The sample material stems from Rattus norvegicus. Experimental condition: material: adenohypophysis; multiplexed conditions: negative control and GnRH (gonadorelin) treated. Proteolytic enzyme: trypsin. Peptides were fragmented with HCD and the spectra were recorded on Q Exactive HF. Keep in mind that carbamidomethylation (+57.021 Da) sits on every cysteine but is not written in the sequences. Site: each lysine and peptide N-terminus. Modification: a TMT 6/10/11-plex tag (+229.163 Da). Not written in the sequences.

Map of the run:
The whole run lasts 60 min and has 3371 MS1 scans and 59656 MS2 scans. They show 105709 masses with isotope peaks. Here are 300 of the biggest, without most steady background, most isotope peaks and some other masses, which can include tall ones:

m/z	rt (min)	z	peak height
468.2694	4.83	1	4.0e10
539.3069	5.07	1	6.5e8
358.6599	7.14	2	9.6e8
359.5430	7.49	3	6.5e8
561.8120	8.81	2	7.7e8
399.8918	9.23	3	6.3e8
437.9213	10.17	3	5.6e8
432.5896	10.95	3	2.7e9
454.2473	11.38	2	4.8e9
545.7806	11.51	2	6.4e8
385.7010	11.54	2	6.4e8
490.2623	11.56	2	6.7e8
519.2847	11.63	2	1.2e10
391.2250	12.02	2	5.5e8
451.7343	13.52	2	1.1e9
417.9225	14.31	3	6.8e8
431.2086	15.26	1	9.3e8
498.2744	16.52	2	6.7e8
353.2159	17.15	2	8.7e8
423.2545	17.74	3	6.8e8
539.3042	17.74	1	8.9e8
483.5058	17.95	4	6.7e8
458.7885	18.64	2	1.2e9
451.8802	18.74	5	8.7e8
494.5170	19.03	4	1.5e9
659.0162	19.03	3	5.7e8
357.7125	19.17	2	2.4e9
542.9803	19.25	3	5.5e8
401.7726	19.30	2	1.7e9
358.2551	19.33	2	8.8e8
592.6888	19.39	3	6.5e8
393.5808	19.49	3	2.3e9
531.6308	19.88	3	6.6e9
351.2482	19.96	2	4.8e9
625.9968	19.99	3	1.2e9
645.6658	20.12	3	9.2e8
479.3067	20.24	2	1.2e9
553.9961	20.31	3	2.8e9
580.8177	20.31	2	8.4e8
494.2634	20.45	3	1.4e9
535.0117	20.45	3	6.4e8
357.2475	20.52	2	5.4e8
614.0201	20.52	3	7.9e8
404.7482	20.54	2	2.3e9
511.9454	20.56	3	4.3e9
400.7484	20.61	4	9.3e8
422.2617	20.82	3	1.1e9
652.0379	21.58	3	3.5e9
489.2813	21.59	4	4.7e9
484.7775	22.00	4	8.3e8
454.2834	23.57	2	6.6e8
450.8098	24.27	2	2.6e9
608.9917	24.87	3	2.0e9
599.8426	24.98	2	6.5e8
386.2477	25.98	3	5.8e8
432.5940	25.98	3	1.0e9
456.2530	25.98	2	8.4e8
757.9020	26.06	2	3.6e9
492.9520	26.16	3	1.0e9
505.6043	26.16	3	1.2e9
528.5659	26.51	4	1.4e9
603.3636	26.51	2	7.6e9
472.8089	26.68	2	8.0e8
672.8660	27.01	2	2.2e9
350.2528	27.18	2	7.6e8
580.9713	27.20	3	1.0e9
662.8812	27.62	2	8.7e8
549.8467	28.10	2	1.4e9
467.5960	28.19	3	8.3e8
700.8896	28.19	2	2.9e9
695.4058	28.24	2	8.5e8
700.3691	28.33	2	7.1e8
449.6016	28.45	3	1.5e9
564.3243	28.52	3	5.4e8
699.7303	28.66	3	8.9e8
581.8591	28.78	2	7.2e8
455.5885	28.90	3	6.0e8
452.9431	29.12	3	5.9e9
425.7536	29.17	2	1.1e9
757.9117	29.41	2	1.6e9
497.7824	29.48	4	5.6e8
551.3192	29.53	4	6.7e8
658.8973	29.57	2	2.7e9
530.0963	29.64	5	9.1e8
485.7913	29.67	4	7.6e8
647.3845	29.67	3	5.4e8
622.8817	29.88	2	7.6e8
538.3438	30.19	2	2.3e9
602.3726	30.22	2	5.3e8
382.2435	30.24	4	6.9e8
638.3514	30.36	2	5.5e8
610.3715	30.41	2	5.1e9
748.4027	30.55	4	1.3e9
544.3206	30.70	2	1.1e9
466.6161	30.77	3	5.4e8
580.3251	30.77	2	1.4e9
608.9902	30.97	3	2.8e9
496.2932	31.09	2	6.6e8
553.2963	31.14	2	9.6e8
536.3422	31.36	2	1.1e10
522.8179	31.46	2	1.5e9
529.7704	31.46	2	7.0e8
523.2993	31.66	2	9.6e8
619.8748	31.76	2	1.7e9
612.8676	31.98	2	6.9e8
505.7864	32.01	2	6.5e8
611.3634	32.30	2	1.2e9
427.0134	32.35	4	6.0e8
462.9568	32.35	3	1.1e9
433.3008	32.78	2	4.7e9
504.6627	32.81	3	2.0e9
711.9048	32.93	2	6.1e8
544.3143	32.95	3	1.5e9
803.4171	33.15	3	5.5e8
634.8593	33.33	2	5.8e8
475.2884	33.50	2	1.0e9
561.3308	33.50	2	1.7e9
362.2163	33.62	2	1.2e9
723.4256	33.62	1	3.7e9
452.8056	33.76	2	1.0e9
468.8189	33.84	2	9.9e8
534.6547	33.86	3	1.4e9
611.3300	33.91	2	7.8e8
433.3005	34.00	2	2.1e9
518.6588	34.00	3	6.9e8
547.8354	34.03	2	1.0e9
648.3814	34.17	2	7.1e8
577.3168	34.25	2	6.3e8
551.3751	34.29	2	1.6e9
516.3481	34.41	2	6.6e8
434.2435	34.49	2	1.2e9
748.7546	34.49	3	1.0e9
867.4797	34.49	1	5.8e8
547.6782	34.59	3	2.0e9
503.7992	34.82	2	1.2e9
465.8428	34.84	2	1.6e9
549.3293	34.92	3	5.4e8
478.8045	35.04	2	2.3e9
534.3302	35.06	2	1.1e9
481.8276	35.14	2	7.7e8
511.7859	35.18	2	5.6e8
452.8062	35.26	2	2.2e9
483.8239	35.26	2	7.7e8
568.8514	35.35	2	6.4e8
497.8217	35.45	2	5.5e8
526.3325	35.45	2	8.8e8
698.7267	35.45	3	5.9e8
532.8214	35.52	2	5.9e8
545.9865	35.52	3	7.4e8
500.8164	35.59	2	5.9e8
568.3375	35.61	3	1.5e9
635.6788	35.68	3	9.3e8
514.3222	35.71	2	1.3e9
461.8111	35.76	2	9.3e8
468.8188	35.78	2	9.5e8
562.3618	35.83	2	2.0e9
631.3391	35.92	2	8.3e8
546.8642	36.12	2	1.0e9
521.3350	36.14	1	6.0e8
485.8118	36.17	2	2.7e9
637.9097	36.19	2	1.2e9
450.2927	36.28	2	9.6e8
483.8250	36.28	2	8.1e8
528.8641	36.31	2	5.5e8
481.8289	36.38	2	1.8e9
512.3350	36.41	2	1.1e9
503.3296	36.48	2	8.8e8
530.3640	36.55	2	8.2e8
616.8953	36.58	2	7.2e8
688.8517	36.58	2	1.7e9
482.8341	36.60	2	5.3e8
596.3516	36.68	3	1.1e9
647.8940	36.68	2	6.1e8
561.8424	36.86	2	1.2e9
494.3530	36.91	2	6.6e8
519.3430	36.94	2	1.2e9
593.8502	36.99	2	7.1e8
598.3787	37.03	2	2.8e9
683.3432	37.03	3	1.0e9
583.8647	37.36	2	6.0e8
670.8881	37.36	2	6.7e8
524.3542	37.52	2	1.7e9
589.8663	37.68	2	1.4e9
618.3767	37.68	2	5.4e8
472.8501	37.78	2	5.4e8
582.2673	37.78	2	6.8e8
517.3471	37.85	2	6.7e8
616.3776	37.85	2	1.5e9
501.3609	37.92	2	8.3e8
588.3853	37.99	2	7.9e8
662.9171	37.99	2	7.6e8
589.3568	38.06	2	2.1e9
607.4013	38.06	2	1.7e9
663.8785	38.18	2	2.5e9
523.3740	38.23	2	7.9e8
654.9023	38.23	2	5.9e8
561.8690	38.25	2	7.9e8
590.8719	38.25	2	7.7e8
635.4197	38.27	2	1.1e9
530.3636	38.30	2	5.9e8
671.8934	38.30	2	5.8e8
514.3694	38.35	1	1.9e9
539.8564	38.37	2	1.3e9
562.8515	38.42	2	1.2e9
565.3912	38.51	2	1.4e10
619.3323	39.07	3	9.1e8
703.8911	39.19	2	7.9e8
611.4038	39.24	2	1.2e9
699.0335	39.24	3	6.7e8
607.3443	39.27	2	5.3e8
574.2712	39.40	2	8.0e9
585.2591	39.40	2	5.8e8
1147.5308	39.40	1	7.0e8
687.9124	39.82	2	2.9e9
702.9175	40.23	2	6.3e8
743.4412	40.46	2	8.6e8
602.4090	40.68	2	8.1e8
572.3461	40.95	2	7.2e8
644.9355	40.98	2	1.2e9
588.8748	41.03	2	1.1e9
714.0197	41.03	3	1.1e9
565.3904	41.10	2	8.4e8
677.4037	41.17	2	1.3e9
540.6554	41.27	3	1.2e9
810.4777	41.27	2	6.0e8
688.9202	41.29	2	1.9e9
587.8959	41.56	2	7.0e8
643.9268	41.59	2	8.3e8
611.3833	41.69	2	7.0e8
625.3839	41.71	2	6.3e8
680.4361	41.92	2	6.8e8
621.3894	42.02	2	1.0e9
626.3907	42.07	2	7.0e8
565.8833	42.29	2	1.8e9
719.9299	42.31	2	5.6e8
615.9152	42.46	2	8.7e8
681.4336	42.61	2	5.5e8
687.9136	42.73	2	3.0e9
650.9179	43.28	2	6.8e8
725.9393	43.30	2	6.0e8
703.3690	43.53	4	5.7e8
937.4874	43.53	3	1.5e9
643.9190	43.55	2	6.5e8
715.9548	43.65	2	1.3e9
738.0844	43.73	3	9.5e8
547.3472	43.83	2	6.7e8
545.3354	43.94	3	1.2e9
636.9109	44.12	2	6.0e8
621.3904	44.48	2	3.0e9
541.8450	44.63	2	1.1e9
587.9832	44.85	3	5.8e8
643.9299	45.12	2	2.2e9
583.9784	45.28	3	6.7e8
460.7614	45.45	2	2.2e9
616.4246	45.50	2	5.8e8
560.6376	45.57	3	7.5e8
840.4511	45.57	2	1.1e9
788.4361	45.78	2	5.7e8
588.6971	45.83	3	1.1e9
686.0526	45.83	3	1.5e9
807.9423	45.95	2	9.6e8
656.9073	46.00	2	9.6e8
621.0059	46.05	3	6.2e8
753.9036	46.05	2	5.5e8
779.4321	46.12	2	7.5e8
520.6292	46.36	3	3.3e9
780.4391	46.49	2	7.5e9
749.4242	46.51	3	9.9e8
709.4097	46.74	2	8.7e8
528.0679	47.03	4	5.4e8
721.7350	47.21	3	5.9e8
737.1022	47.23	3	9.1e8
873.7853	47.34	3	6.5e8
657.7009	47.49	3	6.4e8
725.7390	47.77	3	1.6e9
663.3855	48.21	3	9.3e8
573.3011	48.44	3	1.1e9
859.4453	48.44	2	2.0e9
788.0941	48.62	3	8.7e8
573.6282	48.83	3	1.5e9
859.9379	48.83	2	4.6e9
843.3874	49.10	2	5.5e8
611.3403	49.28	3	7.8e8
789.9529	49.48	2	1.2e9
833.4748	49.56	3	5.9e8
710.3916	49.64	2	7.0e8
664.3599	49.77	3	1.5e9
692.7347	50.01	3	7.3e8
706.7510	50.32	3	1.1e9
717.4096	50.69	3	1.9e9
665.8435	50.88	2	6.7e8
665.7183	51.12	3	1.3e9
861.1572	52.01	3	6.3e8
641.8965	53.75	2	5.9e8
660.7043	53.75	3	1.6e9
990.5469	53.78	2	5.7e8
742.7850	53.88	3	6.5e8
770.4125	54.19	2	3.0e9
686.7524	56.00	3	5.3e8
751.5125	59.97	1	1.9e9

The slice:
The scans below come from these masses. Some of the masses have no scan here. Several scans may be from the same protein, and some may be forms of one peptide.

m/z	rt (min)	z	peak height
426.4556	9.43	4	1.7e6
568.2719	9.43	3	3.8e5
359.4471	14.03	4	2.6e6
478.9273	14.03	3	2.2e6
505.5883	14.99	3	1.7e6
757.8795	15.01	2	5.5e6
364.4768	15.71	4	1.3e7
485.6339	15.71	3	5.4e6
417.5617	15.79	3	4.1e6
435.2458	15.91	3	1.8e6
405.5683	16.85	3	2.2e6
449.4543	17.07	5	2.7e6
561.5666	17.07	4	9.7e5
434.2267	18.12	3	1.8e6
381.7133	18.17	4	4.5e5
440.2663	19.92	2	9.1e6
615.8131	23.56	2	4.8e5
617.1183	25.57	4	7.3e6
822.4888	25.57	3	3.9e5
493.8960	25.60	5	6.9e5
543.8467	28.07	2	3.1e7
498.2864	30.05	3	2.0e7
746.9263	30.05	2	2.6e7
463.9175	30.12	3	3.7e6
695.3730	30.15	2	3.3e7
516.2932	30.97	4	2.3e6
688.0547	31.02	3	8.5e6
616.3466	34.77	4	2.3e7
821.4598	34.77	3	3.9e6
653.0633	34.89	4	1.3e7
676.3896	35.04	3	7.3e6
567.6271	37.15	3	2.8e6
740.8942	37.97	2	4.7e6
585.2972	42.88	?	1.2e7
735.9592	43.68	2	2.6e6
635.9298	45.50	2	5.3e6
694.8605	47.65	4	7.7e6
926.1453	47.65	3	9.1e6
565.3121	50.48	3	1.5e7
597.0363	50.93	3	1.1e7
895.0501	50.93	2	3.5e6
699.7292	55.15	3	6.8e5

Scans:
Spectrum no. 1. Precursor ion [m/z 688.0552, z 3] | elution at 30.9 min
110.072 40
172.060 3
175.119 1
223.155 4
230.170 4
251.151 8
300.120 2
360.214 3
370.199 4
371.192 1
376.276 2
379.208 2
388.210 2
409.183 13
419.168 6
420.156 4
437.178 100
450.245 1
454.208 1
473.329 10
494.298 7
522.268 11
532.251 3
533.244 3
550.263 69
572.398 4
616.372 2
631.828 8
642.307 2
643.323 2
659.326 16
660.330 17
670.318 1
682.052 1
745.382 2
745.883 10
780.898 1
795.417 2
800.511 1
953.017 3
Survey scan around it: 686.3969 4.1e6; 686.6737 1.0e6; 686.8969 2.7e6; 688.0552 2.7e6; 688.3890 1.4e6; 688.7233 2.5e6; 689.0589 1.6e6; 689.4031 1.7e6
Fragment assignments: 376.28 y1, 473.33 y2, 572.40 y3, 800.51 y5, 494.30 b5 2+, 631.83 b7 2+, 745.88 b9 2+, 795.42 b10 2+, 682.05 precursor-H2O 3+, 230.17 cleaved tag
Matches: {"EKGVDCDIDVPK": "90%"}
Protein: Tyrosine-protein phosphatase non-receptor type 11 (Ptpn11, P41499)

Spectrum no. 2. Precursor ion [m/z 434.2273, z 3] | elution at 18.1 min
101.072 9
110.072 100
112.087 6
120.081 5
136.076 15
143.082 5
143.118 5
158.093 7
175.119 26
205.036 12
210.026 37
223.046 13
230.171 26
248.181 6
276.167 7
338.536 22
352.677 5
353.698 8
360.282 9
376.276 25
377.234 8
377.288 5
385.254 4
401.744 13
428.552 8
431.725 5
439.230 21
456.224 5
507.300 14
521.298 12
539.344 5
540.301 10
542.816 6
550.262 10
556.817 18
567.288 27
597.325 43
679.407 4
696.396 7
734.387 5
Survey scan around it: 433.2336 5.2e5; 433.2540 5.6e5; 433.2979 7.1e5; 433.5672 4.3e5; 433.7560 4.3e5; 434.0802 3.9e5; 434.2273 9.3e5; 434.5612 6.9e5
Fragment assignments: 175.12 y1, 276.17 y2, 439.23 y3, 567.29 y4, 352.68 y5 2+, 540.30 b2, 597.33 b3, 734.39 b4, 431.73 b5 2+, 158.09 y1-NH3, 550.26 y4-NH3, 428.55 precursor-NH3 3+, 101.07 immonium Q, 110.07 immonium H, 112.09 immonium R-NH3, 120.08 immonium F, 136.08 immonium Y, 230.17 cleaved tag
Matches: {"FYGHQYTR": "99%"}
Protein: 1-phosphatidylinositol 3-phosphate 5-kinase (Pikfyve, A0A8I5YBG1)

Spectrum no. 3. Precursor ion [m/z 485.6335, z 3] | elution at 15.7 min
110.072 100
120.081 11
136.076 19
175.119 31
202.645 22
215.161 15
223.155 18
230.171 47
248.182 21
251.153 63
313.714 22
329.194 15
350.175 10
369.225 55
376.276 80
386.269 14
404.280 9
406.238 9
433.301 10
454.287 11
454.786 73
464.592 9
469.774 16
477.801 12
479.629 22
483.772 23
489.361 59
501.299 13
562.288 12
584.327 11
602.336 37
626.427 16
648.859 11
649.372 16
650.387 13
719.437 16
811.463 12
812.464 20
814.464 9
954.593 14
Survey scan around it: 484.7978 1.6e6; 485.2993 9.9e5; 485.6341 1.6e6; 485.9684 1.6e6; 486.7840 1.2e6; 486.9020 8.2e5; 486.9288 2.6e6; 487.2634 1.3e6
Fragment assignments: 376.28 y1, 489.36 y2, 626.43 y3, 313.71 y3 2+, 954.59 y7, 477.80 y7 2+, 386.27 b1, 501.30 b2, 251.15 b2 2+, 483.77 b7 2+, 811.46 b6-H2O, 406.24 b6-H2O 2+, 479.63 precursor-H2O 3+, 110.07 immonium H, 230.17 cleaved tag
Matches: {"RN[+0.9840]GAVTHIK": "98%"}
Protein: Tyrosine-protein phosphatase non-receptor type 11 (Ptpn11, P41499)

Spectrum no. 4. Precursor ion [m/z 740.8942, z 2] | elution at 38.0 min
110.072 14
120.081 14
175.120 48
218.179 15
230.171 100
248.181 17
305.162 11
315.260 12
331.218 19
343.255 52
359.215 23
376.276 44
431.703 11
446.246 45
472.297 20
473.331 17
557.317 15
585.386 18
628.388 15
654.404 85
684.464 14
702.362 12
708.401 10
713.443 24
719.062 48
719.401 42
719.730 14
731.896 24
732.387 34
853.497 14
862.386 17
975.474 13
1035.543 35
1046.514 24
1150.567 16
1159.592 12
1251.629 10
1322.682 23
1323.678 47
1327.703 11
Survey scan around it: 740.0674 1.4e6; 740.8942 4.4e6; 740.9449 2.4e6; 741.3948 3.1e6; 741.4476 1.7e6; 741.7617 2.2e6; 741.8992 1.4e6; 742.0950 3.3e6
Fragment assignments: 175.12 y1, 1035.54 y8, 1150.57 y9, 331.22 b1, 446.25 b2, 702.36 b4, 862.39 b5, 975.47 b6, 1046.51 b7, 1159.59 b8, 305.16 y2-NH3, 731.90 precursor-H2O 2+, 732.39 precursor-NH3 2+, 120.08 immonium F, 230.17 cleaved tag
Matches: {"TDQQCLALFR": "99%"}
Protein: Palmitoyl thioesterase CPT1C (Cpt1c, F1LN46)

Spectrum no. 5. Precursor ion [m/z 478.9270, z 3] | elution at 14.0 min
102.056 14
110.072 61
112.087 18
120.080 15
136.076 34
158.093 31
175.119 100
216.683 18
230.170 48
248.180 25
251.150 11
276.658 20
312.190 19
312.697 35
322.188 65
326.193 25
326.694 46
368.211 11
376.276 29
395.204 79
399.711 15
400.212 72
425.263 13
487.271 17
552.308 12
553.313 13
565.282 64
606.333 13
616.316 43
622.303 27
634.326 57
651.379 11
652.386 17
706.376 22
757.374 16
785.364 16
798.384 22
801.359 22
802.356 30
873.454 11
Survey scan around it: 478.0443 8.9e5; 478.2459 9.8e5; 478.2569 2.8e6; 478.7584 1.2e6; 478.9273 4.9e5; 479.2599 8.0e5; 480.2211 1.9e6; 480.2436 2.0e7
Fragment assignments: 175.12 y1, 425.26 y3, 706.38 y6, 487.27 b2, 616.32 b3, 873.45 b6, 158.09 y1-NH3, 395.20 internal ISGH, 102.06 immonium E, 110.07 immonium H, 112.09 immonium R-NH3, 230.17 cleaved tag
Matches: {"QEEISGHLHR": "99%"}
Protein: Methylenetetrahydrofolate reductase (Mthfr, A6IU41)

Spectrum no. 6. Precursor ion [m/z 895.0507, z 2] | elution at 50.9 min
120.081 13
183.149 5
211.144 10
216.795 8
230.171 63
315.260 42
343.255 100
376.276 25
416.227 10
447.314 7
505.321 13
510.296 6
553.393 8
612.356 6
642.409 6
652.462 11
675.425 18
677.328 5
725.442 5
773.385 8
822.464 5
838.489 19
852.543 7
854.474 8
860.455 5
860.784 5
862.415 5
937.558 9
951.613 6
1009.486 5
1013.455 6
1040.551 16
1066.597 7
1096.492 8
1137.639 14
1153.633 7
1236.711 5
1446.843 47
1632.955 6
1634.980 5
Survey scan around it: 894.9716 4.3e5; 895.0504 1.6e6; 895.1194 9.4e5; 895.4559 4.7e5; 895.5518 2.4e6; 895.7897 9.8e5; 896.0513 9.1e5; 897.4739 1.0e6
Fragment assignments: 376.28 y1, 505.32 y2, 675.43 y4, 838.49 y5, 937.56 y6, 1066.60 y7, 1137.64 y8, 1236.71 y9, 1446.84 y11, 343.26 b1, 553.39 b3, 652.46 b4, 852.54 b6, 951.61 b7, 315.26 a1, 183.15 internal PL-CO, 211.14 internal PL, 510.30 internal PLVAE, 230.17 cleaved tag
Matches: {"IPLVAEVYGIEK": "99%"}
Protein: Glucosidase, alpha; neutral C (Ganc, D4A7G5)

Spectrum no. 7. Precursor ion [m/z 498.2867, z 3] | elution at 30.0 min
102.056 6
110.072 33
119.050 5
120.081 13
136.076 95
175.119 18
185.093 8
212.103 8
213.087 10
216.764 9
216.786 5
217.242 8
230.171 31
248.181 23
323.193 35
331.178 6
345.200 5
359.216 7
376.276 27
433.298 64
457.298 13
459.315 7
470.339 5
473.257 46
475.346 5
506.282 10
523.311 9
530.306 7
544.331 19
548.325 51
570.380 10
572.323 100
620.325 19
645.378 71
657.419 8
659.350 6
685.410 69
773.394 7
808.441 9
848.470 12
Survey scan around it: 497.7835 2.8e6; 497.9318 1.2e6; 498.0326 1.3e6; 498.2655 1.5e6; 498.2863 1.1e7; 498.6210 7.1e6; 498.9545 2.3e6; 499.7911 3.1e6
Fragment assignments: 376.28 y1, 433.30 y2, 548.33 y3, 645.38 y4, 323.19 y4 2+, 808.44 y5, 345.20 b1, 473.26 b2, 572.32 b3, 685.41 b4, 848.47 b5, 544.33 a3, 657.42 a4, 185.09 internal PD-CO, 213.09 internal PD, 136.08 immonium Y, 230.17 cleaved tag
Matches: {"DQVIYPDGK": "99%"}
Protein: ATP-binding cassette sub-family D member 3 (Abcd3, P16970)

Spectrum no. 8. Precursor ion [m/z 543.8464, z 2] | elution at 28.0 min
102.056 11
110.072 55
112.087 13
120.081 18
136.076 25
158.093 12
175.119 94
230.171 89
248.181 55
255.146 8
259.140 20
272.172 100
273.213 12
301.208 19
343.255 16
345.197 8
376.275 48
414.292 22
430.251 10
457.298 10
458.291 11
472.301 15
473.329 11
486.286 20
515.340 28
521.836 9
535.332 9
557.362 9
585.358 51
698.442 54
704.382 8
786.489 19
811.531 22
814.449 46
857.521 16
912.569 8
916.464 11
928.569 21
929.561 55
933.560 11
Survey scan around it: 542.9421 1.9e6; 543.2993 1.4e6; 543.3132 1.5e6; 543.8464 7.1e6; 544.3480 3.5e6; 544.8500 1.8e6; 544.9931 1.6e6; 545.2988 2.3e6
Fragment assignments: 175.12 y1, 786.49 y7, 301.21 b1, 486.29 b3, 585.36 b4, 698.44 b5, 811.53 b6, 912.57 b7, 158.09 y1-NH3, 259.14 y2-NH3, 273.21 a1, 458.29 a3, 557.36 a4, 535.33 precursor-NH3 2+, 112.09 immonium R-NH3, 230.17 cleaved tag
Matches: {"AANVLITR": "99%"}
Protein: Cyclin-dependent kinase 9 (Cdk9, Q641Z4)

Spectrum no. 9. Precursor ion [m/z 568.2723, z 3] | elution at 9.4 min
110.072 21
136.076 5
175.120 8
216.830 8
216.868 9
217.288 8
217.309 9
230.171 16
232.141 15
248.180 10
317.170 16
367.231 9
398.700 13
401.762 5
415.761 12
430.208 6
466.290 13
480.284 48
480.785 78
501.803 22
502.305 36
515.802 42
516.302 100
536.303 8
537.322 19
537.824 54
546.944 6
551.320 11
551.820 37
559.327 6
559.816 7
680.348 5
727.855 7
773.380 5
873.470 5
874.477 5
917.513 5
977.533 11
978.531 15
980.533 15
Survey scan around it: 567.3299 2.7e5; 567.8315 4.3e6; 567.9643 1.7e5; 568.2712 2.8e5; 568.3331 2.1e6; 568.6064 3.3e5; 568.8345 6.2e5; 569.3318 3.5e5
Fragment assignments: 175.12 y1, 232.14 y2, 367.23 b1, 317.17 b3 2+, 398.70 b4 2+, 430.21 y4-CH4SO, 680.35 y6-CH4SO, 110.07 immonium H, 136.08 immonium Y, 230.17 cleaved tag
Matches: {"HHEYYLHM[+15.9949]DGR": "90%"}
Protein: ATP-binding cassette sub-family D member 3 (Abcd3, P16970)

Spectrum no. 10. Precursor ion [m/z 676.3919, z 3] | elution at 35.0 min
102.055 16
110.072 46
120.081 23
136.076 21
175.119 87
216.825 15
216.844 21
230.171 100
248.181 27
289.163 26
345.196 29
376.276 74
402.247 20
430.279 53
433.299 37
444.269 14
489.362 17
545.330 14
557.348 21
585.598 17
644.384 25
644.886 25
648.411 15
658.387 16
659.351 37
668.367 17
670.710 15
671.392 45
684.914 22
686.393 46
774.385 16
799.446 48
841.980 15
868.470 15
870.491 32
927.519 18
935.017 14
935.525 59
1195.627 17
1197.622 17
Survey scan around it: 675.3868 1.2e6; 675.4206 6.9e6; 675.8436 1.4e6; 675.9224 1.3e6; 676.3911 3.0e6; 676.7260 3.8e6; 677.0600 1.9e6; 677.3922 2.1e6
Fragment assignments: 175.12 y1, 430.28 y4, 659.35 y6, 774.39 y7, 671.39 y10 2+, 841.98 y13 2+, 345.20 b1, 444.27 b2, 557.35 b3, 686.39 b4, 684.91 b8 2+, 799.45 b10 2+, 870.49 b12 2+, 670.71 precursor-NH3 3+, 102.06 immonium E, 230.17 cleaved tag
Matches: {"DVIEPIKDNDAAIR": "99%"}
Protein: Methylenetetrahydrofolate reductase (Mthfr, A6IU41)

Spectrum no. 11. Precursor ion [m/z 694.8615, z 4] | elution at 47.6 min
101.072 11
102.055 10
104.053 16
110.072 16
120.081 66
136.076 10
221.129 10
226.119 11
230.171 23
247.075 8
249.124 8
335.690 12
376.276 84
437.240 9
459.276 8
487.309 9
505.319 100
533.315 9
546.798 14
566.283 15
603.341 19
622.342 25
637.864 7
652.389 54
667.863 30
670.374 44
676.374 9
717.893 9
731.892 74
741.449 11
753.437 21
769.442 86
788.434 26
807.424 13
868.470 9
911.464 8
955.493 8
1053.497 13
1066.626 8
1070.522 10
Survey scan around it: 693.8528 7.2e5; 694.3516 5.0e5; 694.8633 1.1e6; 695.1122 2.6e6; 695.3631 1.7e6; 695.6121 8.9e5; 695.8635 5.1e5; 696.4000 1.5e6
Fragment assignments: 376.28 y1, 505.32 y2, 652.39 y3, 753.44 y4, 868.47 y5, 955.49 y6, 1070.52 y7, 533.32 b3, 670.37 b4, 335.69 b4 2+, 769.44 b5, 546.80 b8 2+, 603.34 b9 2+, 667.86 b10 2+, 731.89 b11 2+, 788.43 b12 2+, 911.46 b14 2+, 487.31 y2-H2O, 1053.50 y7-NH3, 741.45 a5, 221.13 internal TF-CO, 247.08 internal MD, 249.12 internal TF, 437.24 internal PPEL, 566.28 internal PPELE, 101.07 immonium Q, 102.06 immonium E, 104.05 immonium M, 110.07 immonium H, 120.08 immonium F, 230.17 cleaved tag
Matches: {"TTTHVPPELEQIMDSDTFEK": "99%"}
Protein: CAAX prenyl protease (Zmpste24, A6IS04)

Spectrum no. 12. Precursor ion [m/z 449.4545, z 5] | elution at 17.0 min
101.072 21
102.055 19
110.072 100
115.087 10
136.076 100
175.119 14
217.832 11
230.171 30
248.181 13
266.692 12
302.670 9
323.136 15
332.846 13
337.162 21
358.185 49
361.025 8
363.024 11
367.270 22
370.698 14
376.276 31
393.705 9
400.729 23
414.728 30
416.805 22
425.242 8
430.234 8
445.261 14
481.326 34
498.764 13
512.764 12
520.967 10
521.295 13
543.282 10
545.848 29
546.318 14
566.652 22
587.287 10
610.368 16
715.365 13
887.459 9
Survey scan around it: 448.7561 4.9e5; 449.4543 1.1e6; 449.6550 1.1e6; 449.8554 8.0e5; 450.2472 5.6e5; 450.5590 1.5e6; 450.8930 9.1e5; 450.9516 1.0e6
Fragment assignments: 376.28 y1, 367.27 y2 2+, 416.81 y3 2+, 481.33 y4 2+, 545.85 y5 2+, 610.37 y6 2+, 520.97 y9 3+, 566.65 y10 3+, 445.26 b2, 370.70 b5 2+, 887.46 b6, 512.76 b7 2+, 102.06 immonium E, 110.07 immonium H, 230.17 cleaved tag
Matches: {"NTTHGFHEEEVKK": "99%"}
Protein: Ethylmalonyl-CoA decarboxylase (Echdc1, Q6AYG5)

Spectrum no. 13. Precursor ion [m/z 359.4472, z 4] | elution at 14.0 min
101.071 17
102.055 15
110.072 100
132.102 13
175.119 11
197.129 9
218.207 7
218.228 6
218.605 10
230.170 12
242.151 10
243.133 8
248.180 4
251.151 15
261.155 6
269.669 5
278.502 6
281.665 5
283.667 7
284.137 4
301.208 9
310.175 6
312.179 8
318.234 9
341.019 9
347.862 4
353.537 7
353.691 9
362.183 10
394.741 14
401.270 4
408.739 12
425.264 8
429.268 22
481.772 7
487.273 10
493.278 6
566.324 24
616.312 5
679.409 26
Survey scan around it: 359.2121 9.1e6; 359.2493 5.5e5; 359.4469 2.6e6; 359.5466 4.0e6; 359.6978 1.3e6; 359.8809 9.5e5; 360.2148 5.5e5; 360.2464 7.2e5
The same neutral mass as scan 5, at another charge and at about the same time. Recurring here: that scan's b2, b3, y1 and y3.
Fragment assignments: 175.12 y1, 312.18 y2, 425.26 y3, 281.67 y4 2+, 310.18 y5 2+, 353.69 y6 2+, 487.27 b2, 616.31 b3, 101.07 immonium Q, 102.06 immonium E, 110.07 immonium H, 230.17 cleaved tag
Matches: {"QEEISGHLHR": "99%"}
Protein: Methylenetetrahydrofolate reductase (Mthfr, A6IU41)

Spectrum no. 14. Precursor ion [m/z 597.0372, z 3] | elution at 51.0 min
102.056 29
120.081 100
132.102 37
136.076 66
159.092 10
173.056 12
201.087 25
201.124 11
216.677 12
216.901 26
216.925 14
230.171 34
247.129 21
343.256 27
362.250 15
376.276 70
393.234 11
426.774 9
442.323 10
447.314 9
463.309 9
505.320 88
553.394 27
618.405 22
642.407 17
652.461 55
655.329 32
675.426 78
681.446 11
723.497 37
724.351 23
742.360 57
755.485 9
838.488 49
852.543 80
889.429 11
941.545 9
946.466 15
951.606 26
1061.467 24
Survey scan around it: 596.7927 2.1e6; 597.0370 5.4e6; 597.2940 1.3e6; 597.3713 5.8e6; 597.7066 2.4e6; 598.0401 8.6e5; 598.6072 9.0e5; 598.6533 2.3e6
The same neutral mass as scan 6, in a different charge state and at about the same time. Recurring here: scan 6's b3, b4, b6, b7, y1, y2, y4 and y5.
Fragment assignments: 376.28 y1, 505.32 y2, 618.41 y3, 675.43 y4, 838.49 y5, 343.26 b1, 553.39 b3, 652.46 b4, 723.50 b5, 852.54 b6, 951.61 b7, 201.09 internal AE, 102.06 immonium E, 136.08 immonium Y, 230.17 cleaved tag
Matches: {"IPLVAEVYGIEK": "99%"}
Protein: Glucosidase, alpha; neutral C (Ganc, D4A7G5)

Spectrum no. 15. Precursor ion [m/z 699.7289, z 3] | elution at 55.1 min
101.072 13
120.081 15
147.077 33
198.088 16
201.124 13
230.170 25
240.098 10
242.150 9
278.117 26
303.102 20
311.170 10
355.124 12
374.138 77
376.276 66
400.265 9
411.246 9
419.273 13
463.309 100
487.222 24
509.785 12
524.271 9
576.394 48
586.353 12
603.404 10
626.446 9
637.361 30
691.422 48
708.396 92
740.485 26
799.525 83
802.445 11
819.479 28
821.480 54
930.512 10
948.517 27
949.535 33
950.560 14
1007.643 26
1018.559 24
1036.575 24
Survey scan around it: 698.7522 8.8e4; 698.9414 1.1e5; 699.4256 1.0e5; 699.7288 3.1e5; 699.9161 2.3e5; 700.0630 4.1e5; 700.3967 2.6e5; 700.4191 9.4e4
Fragment assignments: 376.28 y1, 463.31 y2, 576.39 y3, 691.42 y4, 819.48 y5, 948.52 y6, 524.27 b2, 637.36 b3, 708.40 b4, 821.48 b5, 949.54 b6, 1036.58 b7, 802.45 y5-NH3, 930.51 y6-H2O, 1018.56 b7-H2O, 201.12 internal SL, 242.15 internal LQ, 101.07 immonium Q, 230.17 cleaved tag
Matches: {"MYLALQSLEQDLSK": "99%"}
Protein: Mediator of RNA polymerase II transcription subunit 1 (Med1, D3ZRN2)

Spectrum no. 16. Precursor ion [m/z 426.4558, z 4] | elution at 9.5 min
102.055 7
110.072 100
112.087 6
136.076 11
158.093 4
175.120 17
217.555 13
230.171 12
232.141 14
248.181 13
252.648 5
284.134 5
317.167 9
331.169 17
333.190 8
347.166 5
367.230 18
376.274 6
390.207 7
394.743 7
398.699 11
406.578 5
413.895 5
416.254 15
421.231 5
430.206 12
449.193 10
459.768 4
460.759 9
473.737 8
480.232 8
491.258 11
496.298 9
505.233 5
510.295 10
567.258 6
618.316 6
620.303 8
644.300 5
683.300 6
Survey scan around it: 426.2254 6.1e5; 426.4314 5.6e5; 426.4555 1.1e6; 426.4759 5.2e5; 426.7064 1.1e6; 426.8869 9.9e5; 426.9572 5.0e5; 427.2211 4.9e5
Same neutral mass as scan 9, in a different charge state and at about the same time. Shared peaks include that scan's b1, b3 2+, b4 2+, y1 and y2.
Fragment assignments: 175.12 y1, 232.14 y2, 347.17 y3, 367.23 b1, 252.65 b2 2+, 317.17 b3 2+, 398.70 b4 2+, 480.23 b5 2+, 158.09 y1-NH3, 430.21 y4-CH4SO, 102.06 immonium E, 110.07 immonium H, 112.09 immonium R-NH3, 136.08 immonium Y, 230.17 cleaved tag
Matches: {"HHEYYLHM[+15.9949]DGR": "99%"}
Protein: ATP-binding cassette sub-family D member 3 (Abcd3, P16970)

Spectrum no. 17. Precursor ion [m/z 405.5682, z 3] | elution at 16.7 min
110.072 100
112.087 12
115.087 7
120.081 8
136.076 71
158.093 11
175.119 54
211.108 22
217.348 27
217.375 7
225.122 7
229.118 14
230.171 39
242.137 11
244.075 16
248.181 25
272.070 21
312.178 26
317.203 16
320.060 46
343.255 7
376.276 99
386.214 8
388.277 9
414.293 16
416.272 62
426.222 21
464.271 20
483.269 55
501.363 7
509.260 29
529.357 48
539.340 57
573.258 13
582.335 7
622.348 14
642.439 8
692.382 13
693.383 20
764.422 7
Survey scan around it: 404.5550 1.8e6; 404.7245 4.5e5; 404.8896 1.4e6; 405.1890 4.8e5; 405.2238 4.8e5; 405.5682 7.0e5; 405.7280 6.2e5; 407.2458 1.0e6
Fragment assignments: 175.12 y1, 312.18 y2, 426.22 y3, 573.26 y4, 317.20 b1, 416.27 b2, 529.36 b3, 642.44 b4, 158.09 y1-NH3, 509.26 y4-CH4SO, 388.28 a2, 501.36 a3, 110.07 immonium H, 112.09 immonium R-NH3, 230.17 cleaved tag
Matches: {"SVIIM[+15.9949]NHR": "99%"}
Protein: Lysocardiolipin acyltransferase 1 (Lclat1, A0ABK0LNG8)

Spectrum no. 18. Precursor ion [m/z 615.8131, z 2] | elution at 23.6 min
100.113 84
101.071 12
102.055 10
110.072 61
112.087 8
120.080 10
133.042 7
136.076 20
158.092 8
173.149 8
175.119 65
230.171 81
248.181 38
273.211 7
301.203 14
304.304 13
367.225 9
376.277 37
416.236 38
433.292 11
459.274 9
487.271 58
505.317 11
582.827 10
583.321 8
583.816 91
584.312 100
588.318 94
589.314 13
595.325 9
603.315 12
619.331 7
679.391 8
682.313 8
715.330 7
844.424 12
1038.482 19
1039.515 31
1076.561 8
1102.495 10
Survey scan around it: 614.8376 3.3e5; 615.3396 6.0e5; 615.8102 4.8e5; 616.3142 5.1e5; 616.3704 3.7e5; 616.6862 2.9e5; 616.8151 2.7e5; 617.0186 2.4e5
Fragment assignments: none made
Matches: unidentified

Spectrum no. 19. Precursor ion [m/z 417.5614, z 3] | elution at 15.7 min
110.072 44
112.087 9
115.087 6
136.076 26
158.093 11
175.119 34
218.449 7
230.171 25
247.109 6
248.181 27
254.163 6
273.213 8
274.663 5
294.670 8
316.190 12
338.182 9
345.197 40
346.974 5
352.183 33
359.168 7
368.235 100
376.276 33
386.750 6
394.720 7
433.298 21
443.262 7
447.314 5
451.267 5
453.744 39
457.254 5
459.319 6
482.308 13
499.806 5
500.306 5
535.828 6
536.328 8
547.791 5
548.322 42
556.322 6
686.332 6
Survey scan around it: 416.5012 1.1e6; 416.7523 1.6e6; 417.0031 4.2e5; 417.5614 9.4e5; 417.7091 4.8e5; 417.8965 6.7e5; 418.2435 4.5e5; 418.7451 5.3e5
Fragment assignments: 175.12 y1, 338.18 y2, 451.27 y3, 548.32 y4, 274.66 y4 2+, 453.74 y7 2+, 345.20 b1, 294.67 b3 2+, 352.18 b4 2+, 457.25 b6 2+, 158.09 y1-NH3, 686.33 b4-NH3, 359.17 internal SRD, 112.09 immonium R-NH3, 136.08 immonium Y, 230.17 cleaved tag
Matches: {"DSRDPLYR": "99%"}
Protein: Nuclear receptor coactivator 5 (Ncoa5, A0A8I6AHM9)

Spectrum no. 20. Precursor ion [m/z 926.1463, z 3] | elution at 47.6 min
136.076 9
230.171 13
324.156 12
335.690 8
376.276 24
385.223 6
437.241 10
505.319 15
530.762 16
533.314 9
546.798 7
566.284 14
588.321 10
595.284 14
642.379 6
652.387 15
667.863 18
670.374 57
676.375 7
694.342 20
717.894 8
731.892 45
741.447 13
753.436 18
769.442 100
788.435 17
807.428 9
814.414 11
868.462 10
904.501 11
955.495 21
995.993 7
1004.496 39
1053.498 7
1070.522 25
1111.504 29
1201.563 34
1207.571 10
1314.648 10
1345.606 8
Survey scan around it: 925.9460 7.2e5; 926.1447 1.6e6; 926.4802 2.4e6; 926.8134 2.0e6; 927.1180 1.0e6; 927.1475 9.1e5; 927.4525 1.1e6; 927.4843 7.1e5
Same neutral mass as scan 11, in a different charge state and at about the same time. The peaks in common include scan 11's b12 2+, y1, y2, y3, y4, y5, y6 and y7.
Fragment assignments: 376.28 y1, 505.32 y2, 652.39 y3, 753.44 y4, 868.46 y5, 955.50 y6, 1070.52 y7, 1201.56 y8, 1314.65 y9, 1004.50 y15 2+, 533.31 b3, 670.37 b4, 335.69 b4 2+, 769.44 b5, 385.22 b5 2+, 546.80 b8 2+, 667.86 b10 2+, 731.89 b11 2+, 788.44 b12 2+, 1053.50 y7-NH3, 642.38 a4, 741.45 a5, 324.16 internal PPE, 437.24 internal PPEL, 566.28 internal PPELE, 694.34 internal PPELEQ, 230.17 cleaved tag
Matches: {"TTTHVPPELEQIMDSDTFEK": "99%"}
Protein: CAAX prenyl protease (Zmpste24, A6IS04)

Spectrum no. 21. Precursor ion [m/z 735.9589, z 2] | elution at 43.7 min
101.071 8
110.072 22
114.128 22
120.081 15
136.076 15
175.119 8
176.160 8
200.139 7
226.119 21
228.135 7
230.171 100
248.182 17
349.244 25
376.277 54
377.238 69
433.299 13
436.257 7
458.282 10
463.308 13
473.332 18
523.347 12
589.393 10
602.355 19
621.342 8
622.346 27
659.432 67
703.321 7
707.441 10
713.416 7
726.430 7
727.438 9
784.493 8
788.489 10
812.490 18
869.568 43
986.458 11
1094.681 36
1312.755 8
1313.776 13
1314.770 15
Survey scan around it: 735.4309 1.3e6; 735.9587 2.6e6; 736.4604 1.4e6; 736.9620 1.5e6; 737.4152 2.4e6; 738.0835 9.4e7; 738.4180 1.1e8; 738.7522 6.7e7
Fragment assignments: 376.28 y1, 463.31 y2, 659.43 y4, 869.57 y6, 1094.68 y8, 377.24 b1, 602.36 b3, 812.49 b5, 349.24 a1, 784.49 a5, 226.12 internal PQ, 436.26 internal PQPI, 101.07 immonium Q, 120.08 immonium F, 230.17 cleaved tag
Matches: {"FPQPIPVSK": "98%"}
Protein: Mediator of RNA polymerase II transcription subunit 1 (Med1, D3ZRN2)

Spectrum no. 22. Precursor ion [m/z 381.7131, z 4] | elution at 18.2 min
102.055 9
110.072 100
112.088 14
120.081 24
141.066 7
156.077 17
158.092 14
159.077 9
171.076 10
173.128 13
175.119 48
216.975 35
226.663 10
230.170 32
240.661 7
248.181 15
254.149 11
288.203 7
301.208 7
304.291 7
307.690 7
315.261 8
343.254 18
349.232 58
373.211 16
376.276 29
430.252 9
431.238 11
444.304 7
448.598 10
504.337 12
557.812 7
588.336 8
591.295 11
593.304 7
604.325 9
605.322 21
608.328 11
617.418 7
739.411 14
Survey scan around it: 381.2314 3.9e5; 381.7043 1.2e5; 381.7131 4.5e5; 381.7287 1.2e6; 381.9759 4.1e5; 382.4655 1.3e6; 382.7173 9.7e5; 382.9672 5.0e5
Fragment assignments: none made
Matches: not identified

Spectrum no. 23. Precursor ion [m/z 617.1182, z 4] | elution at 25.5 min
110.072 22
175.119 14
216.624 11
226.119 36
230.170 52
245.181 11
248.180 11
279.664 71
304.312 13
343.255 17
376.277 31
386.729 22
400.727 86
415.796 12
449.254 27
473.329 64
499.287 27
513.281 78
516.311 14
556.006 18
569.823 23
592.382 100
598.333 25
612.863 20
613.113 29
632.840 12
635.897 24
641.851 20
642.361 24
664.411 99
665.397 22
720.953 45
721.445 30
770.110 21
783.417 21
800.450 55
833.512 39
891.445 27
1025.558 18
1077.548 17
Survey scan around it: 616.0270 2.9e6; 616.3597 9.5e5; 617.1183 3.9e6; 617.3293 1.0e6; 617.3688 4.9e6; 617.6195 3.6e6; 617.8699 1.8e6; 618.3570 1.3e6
Fragment assignments: 376.28 y1, 473.33 y2, 415.80 y3 2+, 592.38 y6 2+, 635.90 y7 2+, 664.41 y8 2+, 720.95 y9 2+, 833.51 y11 2+, 556.01 y11 3+, 279.66 b3 2+, 800.45 b5, 400.73 b5 2+, 449.25 b6 2+, 1025.56 b7, 513.28 b7 2+, 569.82 b8 2+, 598.33 b9 2+, 641.85 b10 2+, 783.42 b5-NH3, 632.84 b10-H2O 2+, 612.86 precursor-NH3 4+, 226.12 internal PQ, 230.17 cleaved tag, 613.11 precursor-NH3 4+ isotope
Matches: {"RGDLEPQLGSPQQKPK": "99%"}
Protein: von Willebrand factor A domain-containing protein 8 (Vwa8, A0A0G2K3W1)

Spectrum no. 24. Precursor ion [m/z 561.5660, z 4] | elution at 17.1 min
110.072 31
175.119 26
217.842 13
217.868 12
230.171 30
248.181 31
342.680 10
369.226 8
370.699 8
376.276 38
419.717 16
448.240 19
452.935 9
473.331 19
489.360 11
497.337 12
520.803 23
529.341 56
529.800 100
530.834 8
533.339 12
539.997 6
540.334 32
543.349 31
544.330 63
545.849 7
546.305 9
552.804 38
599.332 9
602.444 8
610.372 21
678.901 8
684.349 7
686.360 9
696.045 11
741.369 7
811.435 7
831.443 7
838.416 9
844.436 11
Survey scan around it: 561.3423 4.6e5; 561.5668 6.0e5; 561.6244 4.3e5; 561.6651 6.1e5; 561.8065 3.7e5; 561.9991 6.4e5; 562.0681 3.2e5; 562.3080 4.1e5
Same neutral mass as scan 12, in a different charge state and at about the same time. The peaks in common include that scan's b5 2+, y1, y5 2+ and y6 2+.
Fragment assignments: 376.28 y1, 545.85 y5 2+, 610.37 y6 2+, 678.90 y7 2+, 452.94 y7 3+, 546.31 b3, 370.70 b5 2+, 110.07 immonium H, 230.17 cleaved tag
Matches: {"NTTHGFHEEEVKK": "99%"}
Protein: Ethylmalonyl-CoA decarboxylase (Echdc1, Q6AYG5)

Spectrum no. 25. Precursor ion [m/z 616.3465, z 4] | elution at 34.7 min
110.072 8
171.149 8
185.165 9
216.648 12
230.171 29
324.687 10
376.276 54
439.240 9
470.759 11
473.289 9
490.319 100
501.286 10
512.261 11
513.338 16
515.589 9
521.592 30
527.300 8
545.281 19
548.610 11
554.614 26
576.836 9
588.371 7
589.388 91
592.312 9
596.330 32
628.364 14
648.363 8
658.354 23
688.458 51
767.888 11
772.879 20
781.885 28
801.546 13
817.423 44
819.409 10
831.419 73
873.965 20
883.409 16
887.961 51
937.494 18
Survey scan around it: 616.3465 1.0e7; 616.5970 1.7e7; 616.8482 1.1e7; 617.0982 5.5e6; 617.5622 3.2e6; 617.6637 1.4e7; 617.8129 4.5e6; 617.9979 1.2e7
Fragment assignments: 376.28 y1, 490.32 y2, 589.39 y3, 688.46 y4, 801.55 y5, 648.36 b3, 324.69 b3 2+, 658.35 b9 2+, 439.24 b9 3+, 781.89 b11 2+, 521.59 b11 3+, 831.42 b12 2+, 554.61 b12 3+, 887.96 b13 2+, 592.31 b13 3+, 937.49 b14 2+, 473.29 y2-NH3, 772.88 b11-H2O 2+, 230.17 cleaved tag
Matches: {"RFDAERPVDCSVIVVNK": "99%"}
Protein: Nuclear receptor coactivator 5 (Ncoa5, A0A8I6AHM9)

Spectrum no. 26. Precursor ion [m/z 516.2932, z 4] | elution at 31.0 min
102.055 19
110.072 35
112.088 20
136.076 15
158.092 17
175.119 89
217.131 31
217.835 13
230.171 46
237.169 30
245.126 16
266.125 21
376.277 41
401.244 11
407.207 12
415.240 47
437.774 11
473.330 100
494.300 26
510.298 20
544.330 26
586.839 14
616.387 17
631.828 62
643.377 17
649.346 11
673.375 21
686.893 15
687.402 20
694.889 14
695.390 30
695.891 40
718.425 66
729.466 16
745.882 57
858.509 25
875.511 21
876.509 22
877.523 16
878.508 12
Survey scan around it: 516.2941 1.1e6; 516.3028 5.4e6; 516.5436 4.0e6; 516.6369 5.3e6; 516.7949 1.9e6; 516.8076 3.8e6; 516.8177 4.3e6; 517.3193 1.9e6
The same neutral mass as scan 1, at another charge and at about the same time. Shared peaks include that scan's b5 2+, b7 2+, b9 2+, y1 and y2.
Fragment assignments: 376.28 y1, 473.33 y2, 237.17 y2 2+, 494.30 b5 2+, 631.83 b7 2+, 745.88 b9 2+, 102.06 immonium E, 230.17 cleaved tag
Matches: {"EKGVDCDIDVPK": "90%"}
Protein: Tyrosine-protein phosphatase non-receptor type 11 (Ptpn11, P41499)

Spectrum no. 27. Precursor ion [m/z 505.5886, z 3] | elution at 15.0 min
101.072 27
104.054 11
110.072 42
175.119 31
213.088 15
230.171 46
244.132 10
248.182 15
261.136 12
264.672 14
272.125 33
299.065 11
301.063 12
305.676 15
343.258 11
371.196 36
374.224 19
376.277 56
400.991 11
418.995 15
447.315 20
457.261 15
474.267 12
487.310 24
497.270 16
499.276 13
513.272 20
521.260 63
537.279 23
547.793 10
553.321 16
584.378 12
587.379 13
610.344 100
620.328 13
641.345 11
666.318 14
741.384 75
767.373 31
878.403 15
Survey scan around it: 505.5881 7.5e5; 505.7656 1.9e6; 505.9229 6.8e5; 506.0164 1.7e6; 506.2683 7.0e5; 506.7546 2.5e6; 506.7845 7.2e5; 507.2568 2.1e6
Fragment assignments: 175.12 y1, 537.28 y4, 666.32 y5, 767.37 y6, 374.22 b2, 521.26 b3, 620.33 b4, 878.40 y7-NH3, 457.26 b3-CH4SO, 101.07 immonium Q, 104.05 immonium M, 230.17 cleaved tag
Matches: {"SGM[+15.9949]VQTEAQYR": "99%"}
Protein: Tyrosine-protein phosphatase non-receptor type 11 (Ptpn11, P41499)

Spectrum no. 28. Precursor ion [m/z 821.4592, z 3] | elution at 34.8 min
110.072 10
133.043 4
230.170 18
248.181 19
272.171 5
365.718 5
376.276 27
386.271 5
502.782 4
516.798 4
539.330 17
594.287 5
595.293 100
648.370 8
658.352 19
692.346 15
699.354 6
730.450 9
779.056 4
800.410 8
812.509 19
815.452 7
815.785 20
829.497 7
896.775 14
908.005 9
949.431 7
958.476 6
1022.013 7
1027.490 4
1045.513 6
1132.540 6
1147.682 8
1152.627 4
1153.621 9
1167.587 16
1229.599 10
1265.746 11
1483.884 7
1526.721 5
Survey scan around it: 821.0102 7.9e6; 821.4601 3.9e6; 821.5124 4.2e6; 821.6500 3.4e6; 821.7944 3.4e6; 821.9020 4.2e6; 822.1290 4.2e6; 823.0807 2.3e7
Same neutral mass as scan 25, in a different charge state and at about the same time. The peaks in common include scan 25's b3, b9 2+ and y1.
Fragment assignments: 376.28 y1, 1147.68 y8, 908.01 y14 2+, 386.27 b1, 648.37 b3, 502.78 b6 2+, 658.35 b9 2+, 815.45 precursor-H2O 3+, 815.79 precursor-NH3 3+, 133.04 immonium C(cam), 230.17 cleaved tag
Matches: {"RFDAERPVDCSVIVVNK": "90%"}
Protein: Nuclear receptor coactivator 5 (Ncoa5, A0A8I6AHM9)

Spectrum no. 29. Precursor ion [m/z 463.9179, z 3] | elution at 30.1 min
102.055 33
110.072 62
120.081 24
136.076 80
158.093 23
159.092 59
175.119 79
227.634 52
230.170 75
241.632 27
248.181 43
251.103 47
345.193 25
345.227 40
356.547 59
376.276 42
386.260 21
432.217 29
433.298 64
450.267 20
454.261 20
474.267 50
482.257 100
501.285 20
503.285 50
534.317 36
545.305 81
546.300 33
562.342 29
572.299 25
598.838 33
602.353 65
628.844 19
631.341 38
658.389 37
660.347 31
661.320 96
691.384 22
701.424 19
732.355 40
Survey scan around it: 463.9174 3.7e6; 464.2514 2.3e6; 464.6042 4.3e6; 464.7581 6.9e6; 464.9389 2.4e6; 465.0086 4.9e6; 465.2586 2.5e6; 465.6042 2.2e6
Fragment assignments: 175.12 y1, 432.22 y3, 545.31 y4, 658.39 y5, 661.32 b4, 732.36 b5, 158.09 y1-NH3, 102.06 immonium E, 230.17 cleaved tag
Matches: {"MANDAILQER": "99%"}
Protein: Nuclear receptor coactivator 5 (Ncoa5, A0A8I6AHM9)
Another precursor seems to contribute: CIVVEEGK (3+), giving 376.28 y1, 433.30 y2, 503.29 b2, 562.34 y3, 602.35 b3, 691.38 y4, 701.42 b4

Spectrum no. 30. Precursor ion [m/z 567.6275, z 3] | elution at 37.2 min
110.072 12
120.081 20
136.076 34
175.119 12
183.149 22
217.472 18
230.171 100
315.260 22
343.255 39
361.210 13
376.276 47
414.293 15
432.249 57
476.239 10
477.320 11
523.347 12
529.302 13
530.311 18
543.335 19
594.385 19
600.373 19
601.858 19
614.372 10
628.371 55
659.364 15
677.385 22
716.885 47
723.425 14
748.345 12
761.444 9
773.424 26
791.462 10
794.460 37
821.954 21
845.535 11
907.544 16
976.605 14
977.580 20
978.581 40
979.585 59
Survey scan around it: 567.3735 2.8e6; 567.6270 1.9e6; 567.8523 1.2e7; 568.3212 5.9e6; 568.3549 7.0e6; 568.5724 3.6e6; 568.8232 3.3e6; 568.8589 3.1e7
Fragment assignments: 175.12 y1, 748.35 y6, 530.31 b4, 677.39 b5, 659.36 b5-H2O, 120.08 immonium F, 136.08 immonium Y, 230.17 cleaved tag
Matches: {"AGTAFYIDQCAVR": "45%"}
Protein: von Willebrand factor A domain-containing protein 8 (Vwa8, A0A0G2K3W1), if the peptide is right

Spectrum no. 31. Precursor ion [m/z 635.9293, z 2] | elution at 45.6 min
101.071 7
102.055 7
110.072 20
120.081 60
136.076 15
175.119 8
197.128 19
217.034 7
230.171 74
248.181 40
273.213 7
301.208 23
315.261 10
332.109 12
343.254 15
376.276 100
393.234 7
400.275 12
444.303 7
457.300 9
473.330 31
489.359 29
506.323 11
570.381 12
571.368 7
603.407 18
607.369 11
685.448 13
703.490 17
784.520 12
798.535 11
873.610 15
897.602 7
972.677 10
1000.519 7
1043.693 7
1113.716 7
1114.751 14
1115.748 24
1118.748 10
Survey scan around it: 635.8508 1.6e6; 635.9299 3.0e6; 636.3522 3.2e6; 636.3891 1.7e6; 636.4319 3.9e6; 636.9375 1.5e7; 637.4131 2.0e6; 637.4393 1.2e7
Fragment assignments: 376.28 y1, 473.33 y2, 343.25 b1, 444.30 b2, 685.45 b4, 798.54 b5, 315.26 a1, 101.07 immonium Q, 230.17 cleaved tag
Matches: {"ITIQIPK": "98%"}
Protein: Mediator of RNA polymerase II transcription subunit 1 (Med1, D3ZRN2)

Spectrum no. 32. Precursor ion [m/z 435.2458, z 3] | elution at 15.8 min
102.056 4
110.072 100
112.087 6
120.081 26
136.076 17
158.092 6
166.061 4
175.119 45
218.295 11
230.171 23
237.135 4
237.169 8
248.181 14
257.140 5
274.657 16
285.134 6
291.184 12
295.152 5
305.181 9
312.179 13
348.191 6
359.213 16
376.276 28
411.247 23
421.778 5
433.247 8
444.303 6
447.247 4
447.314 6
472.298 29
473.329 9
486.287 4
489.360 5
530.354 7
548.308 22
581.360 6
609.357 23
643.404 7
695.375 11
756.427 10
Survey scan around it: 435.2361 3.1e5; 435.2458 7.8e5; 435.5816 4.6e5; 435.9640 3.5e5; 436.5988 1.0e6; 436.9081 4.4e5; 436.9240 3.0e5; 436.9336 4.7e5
Fragment assignments: 175.12 y1, 312.18 y2, 411.25 y3, 548.31 y4, 274.66 y4 2+, 695.38 y5, 348.19 y5 2+, 359.21 b1, 472.30 b2, 609.36 b3, 305.18 b3 2+, 756.43 b4, 447.25 b5 2+, 158.09 y1-NH3, 295.15 y2-NH3, 444.30 a2, 581.36 a3, 237.14 internal HV, 257.14 internal HF-CO, 285.13 internal HF, 102.06 immonium E, 110.07 immonium H, 112.09 immonium R-NH3, 120.08 immonium F, 230.17 cleaved tag
Matches: {"EIHFHVHR": "99%"}
Protein: Lysocardiolipin acyltransferase 1 (Lclat1, A0ABK0LNG8)

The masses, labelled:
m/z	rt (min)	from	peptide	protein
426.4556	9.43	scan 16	HHEYYLHM[+15.9949]DGR	Abcd3
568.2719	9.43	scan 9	HHEYYLHM[+15.9949]DGR	Abcd3
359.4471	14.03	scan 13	QEEISGHLHR	Mthfr
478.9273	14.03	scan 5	QEEISGHLHR	Mthfr
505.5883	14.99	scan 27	SGM[+15.9949]VQTEAQYR	Ptpn11
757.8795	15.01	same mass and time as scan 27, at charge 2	SGM[+15.9949]VQTEAQYR	Ptpn11
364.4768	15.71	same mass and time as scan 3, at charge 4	RN[+0.9840]GAVTHIK	Ptpn11
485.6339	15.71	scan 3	RN[+0.9840]GAVTHIK	Ptpn11
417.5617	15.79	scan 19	DSRDPLYR	Ncoa5
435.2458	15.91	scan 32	EIHFHVHR	Lclat1
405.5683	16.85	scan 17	SVIIM[+15.9949]NHR	Lclat1
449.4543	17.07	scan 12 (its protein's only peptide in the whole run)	NTTHGFHEEEVKK	Echdc1 (rests on one peptide)
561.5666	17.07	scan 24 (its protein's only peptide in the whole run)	NTTHGFHEEEVKK	Echdc1 (rests on one peptide)
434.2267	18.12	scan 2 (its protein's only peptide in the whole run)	FYGHQYTR	Pikfyve (rests on one peptide)
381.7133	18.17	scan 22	unknown	-
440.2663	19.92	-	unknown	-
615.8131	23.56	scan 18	unknown	-
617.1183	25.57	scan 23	RGDLEPQLGSPQQKPK	Vwa8
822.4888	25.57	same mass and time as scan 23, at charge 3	RGDLEPQLGSPQQKPK	Vwa8
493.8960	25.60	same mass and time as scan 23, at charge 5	RGDLEPQLGSPQQKPK	Vwa8
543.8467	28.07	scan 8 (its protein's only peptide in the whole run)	AANVLITR	Cdk9 (rests on one peptide)
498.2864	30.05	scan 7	DQVIYPDGK	Abcd3
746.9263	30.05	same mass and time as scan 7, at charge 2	DQVIYPDGK	Abcd3
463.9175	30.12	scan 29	MANDAILQER	Ncoa5
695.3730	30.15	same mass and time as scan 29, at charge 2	MANDAILQER	Ncoa5
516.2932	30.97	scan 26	EKGVDCDIDVPK	Ptpn11
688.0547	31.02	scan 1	EKGVDCDIDVPK	Ptpn11
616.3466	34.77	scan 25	RFDAERPVDCSVIVVNK	Ncoa5
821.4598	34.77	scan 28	RFDAERPVDCSVIVVNK	Ncoa5
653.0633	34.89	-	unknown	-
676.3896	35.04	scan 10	DVIEPIKDNDAAIR	Mthfr
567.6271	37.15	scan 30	AGTAFYIDQCAVR (only a guess)	Vwa8, if the peptide is right
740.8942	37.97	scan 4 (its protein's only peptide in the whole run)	TDQQCLALFR	Cpt1c (rests on one peptide)
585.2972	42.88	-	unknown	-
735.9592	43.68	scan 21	FPQPIPVSK	Med1
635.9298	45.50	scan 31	ITIQIPK	Med1
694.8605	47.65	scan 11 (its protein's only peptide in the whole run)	TTTHVPPELEQIMDSDTFEK	Zmpste24 (rests on one peptide)
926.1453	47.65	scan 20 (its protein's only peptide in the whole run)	TTTHVPPELEQIMDSDTFEK	Zmpste24 (rests on one peptide)
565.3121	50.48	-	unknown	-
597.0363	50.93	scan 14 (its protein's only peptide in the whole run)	IPLVAEVYGIEK	Ganc (rests on one peptide)
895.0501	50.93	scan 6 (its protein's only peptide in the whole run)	IPLVAEVYGIEK	Ganc (rests on one peptide)
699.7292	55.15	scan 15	MYLALQSLEQDLSK	Med1

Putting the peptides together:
- Scans 1, 3, 26 and 27: 3 peptides of Tyrosine-protein phosphatase non-receptor type 11 (Ptpn11, P41499). These scans cover residues 47-55, 481-492 and 502-512 of its 593 residues.
- Scans 5, 10 and 13: 2 peptides of Methylenetetrahydrofolate reductase (Mthfr, A6IU41). These scans cover residues 175-184 and 322-335 of its 695 residues.
- Scans 7, 9 and 16: 2 peptides of ATP-binding cassette sub-family D member 3 (Abcd3, P16970). These scans cover residues 521-529 and 632-642 of its 659 residues.
- Scans 15, 21 and 31: 3 peptides of Mediator of RNA polymerase II transcription subunit 1 (Med1, D3ZRN2). These scans cover residues 174-187, 308-316 and 1063-1069 of its 1583 residues.
- Scans 17 and 32: 2 peptides of Lysocardiolipin acyltransferase 1 (Lclat1, A0ABK0LNG8). These scans cover residues 121-128 and 284-291 of its 418 residues.
- Scans 19, 25, 28 and 29: 3 peptides of Nuclear receptor coactivator 5 (Ncoa5, A0A8I6AHM9). These scans cover residues 122-129, 198-214 and 323-332 of its 586 residues.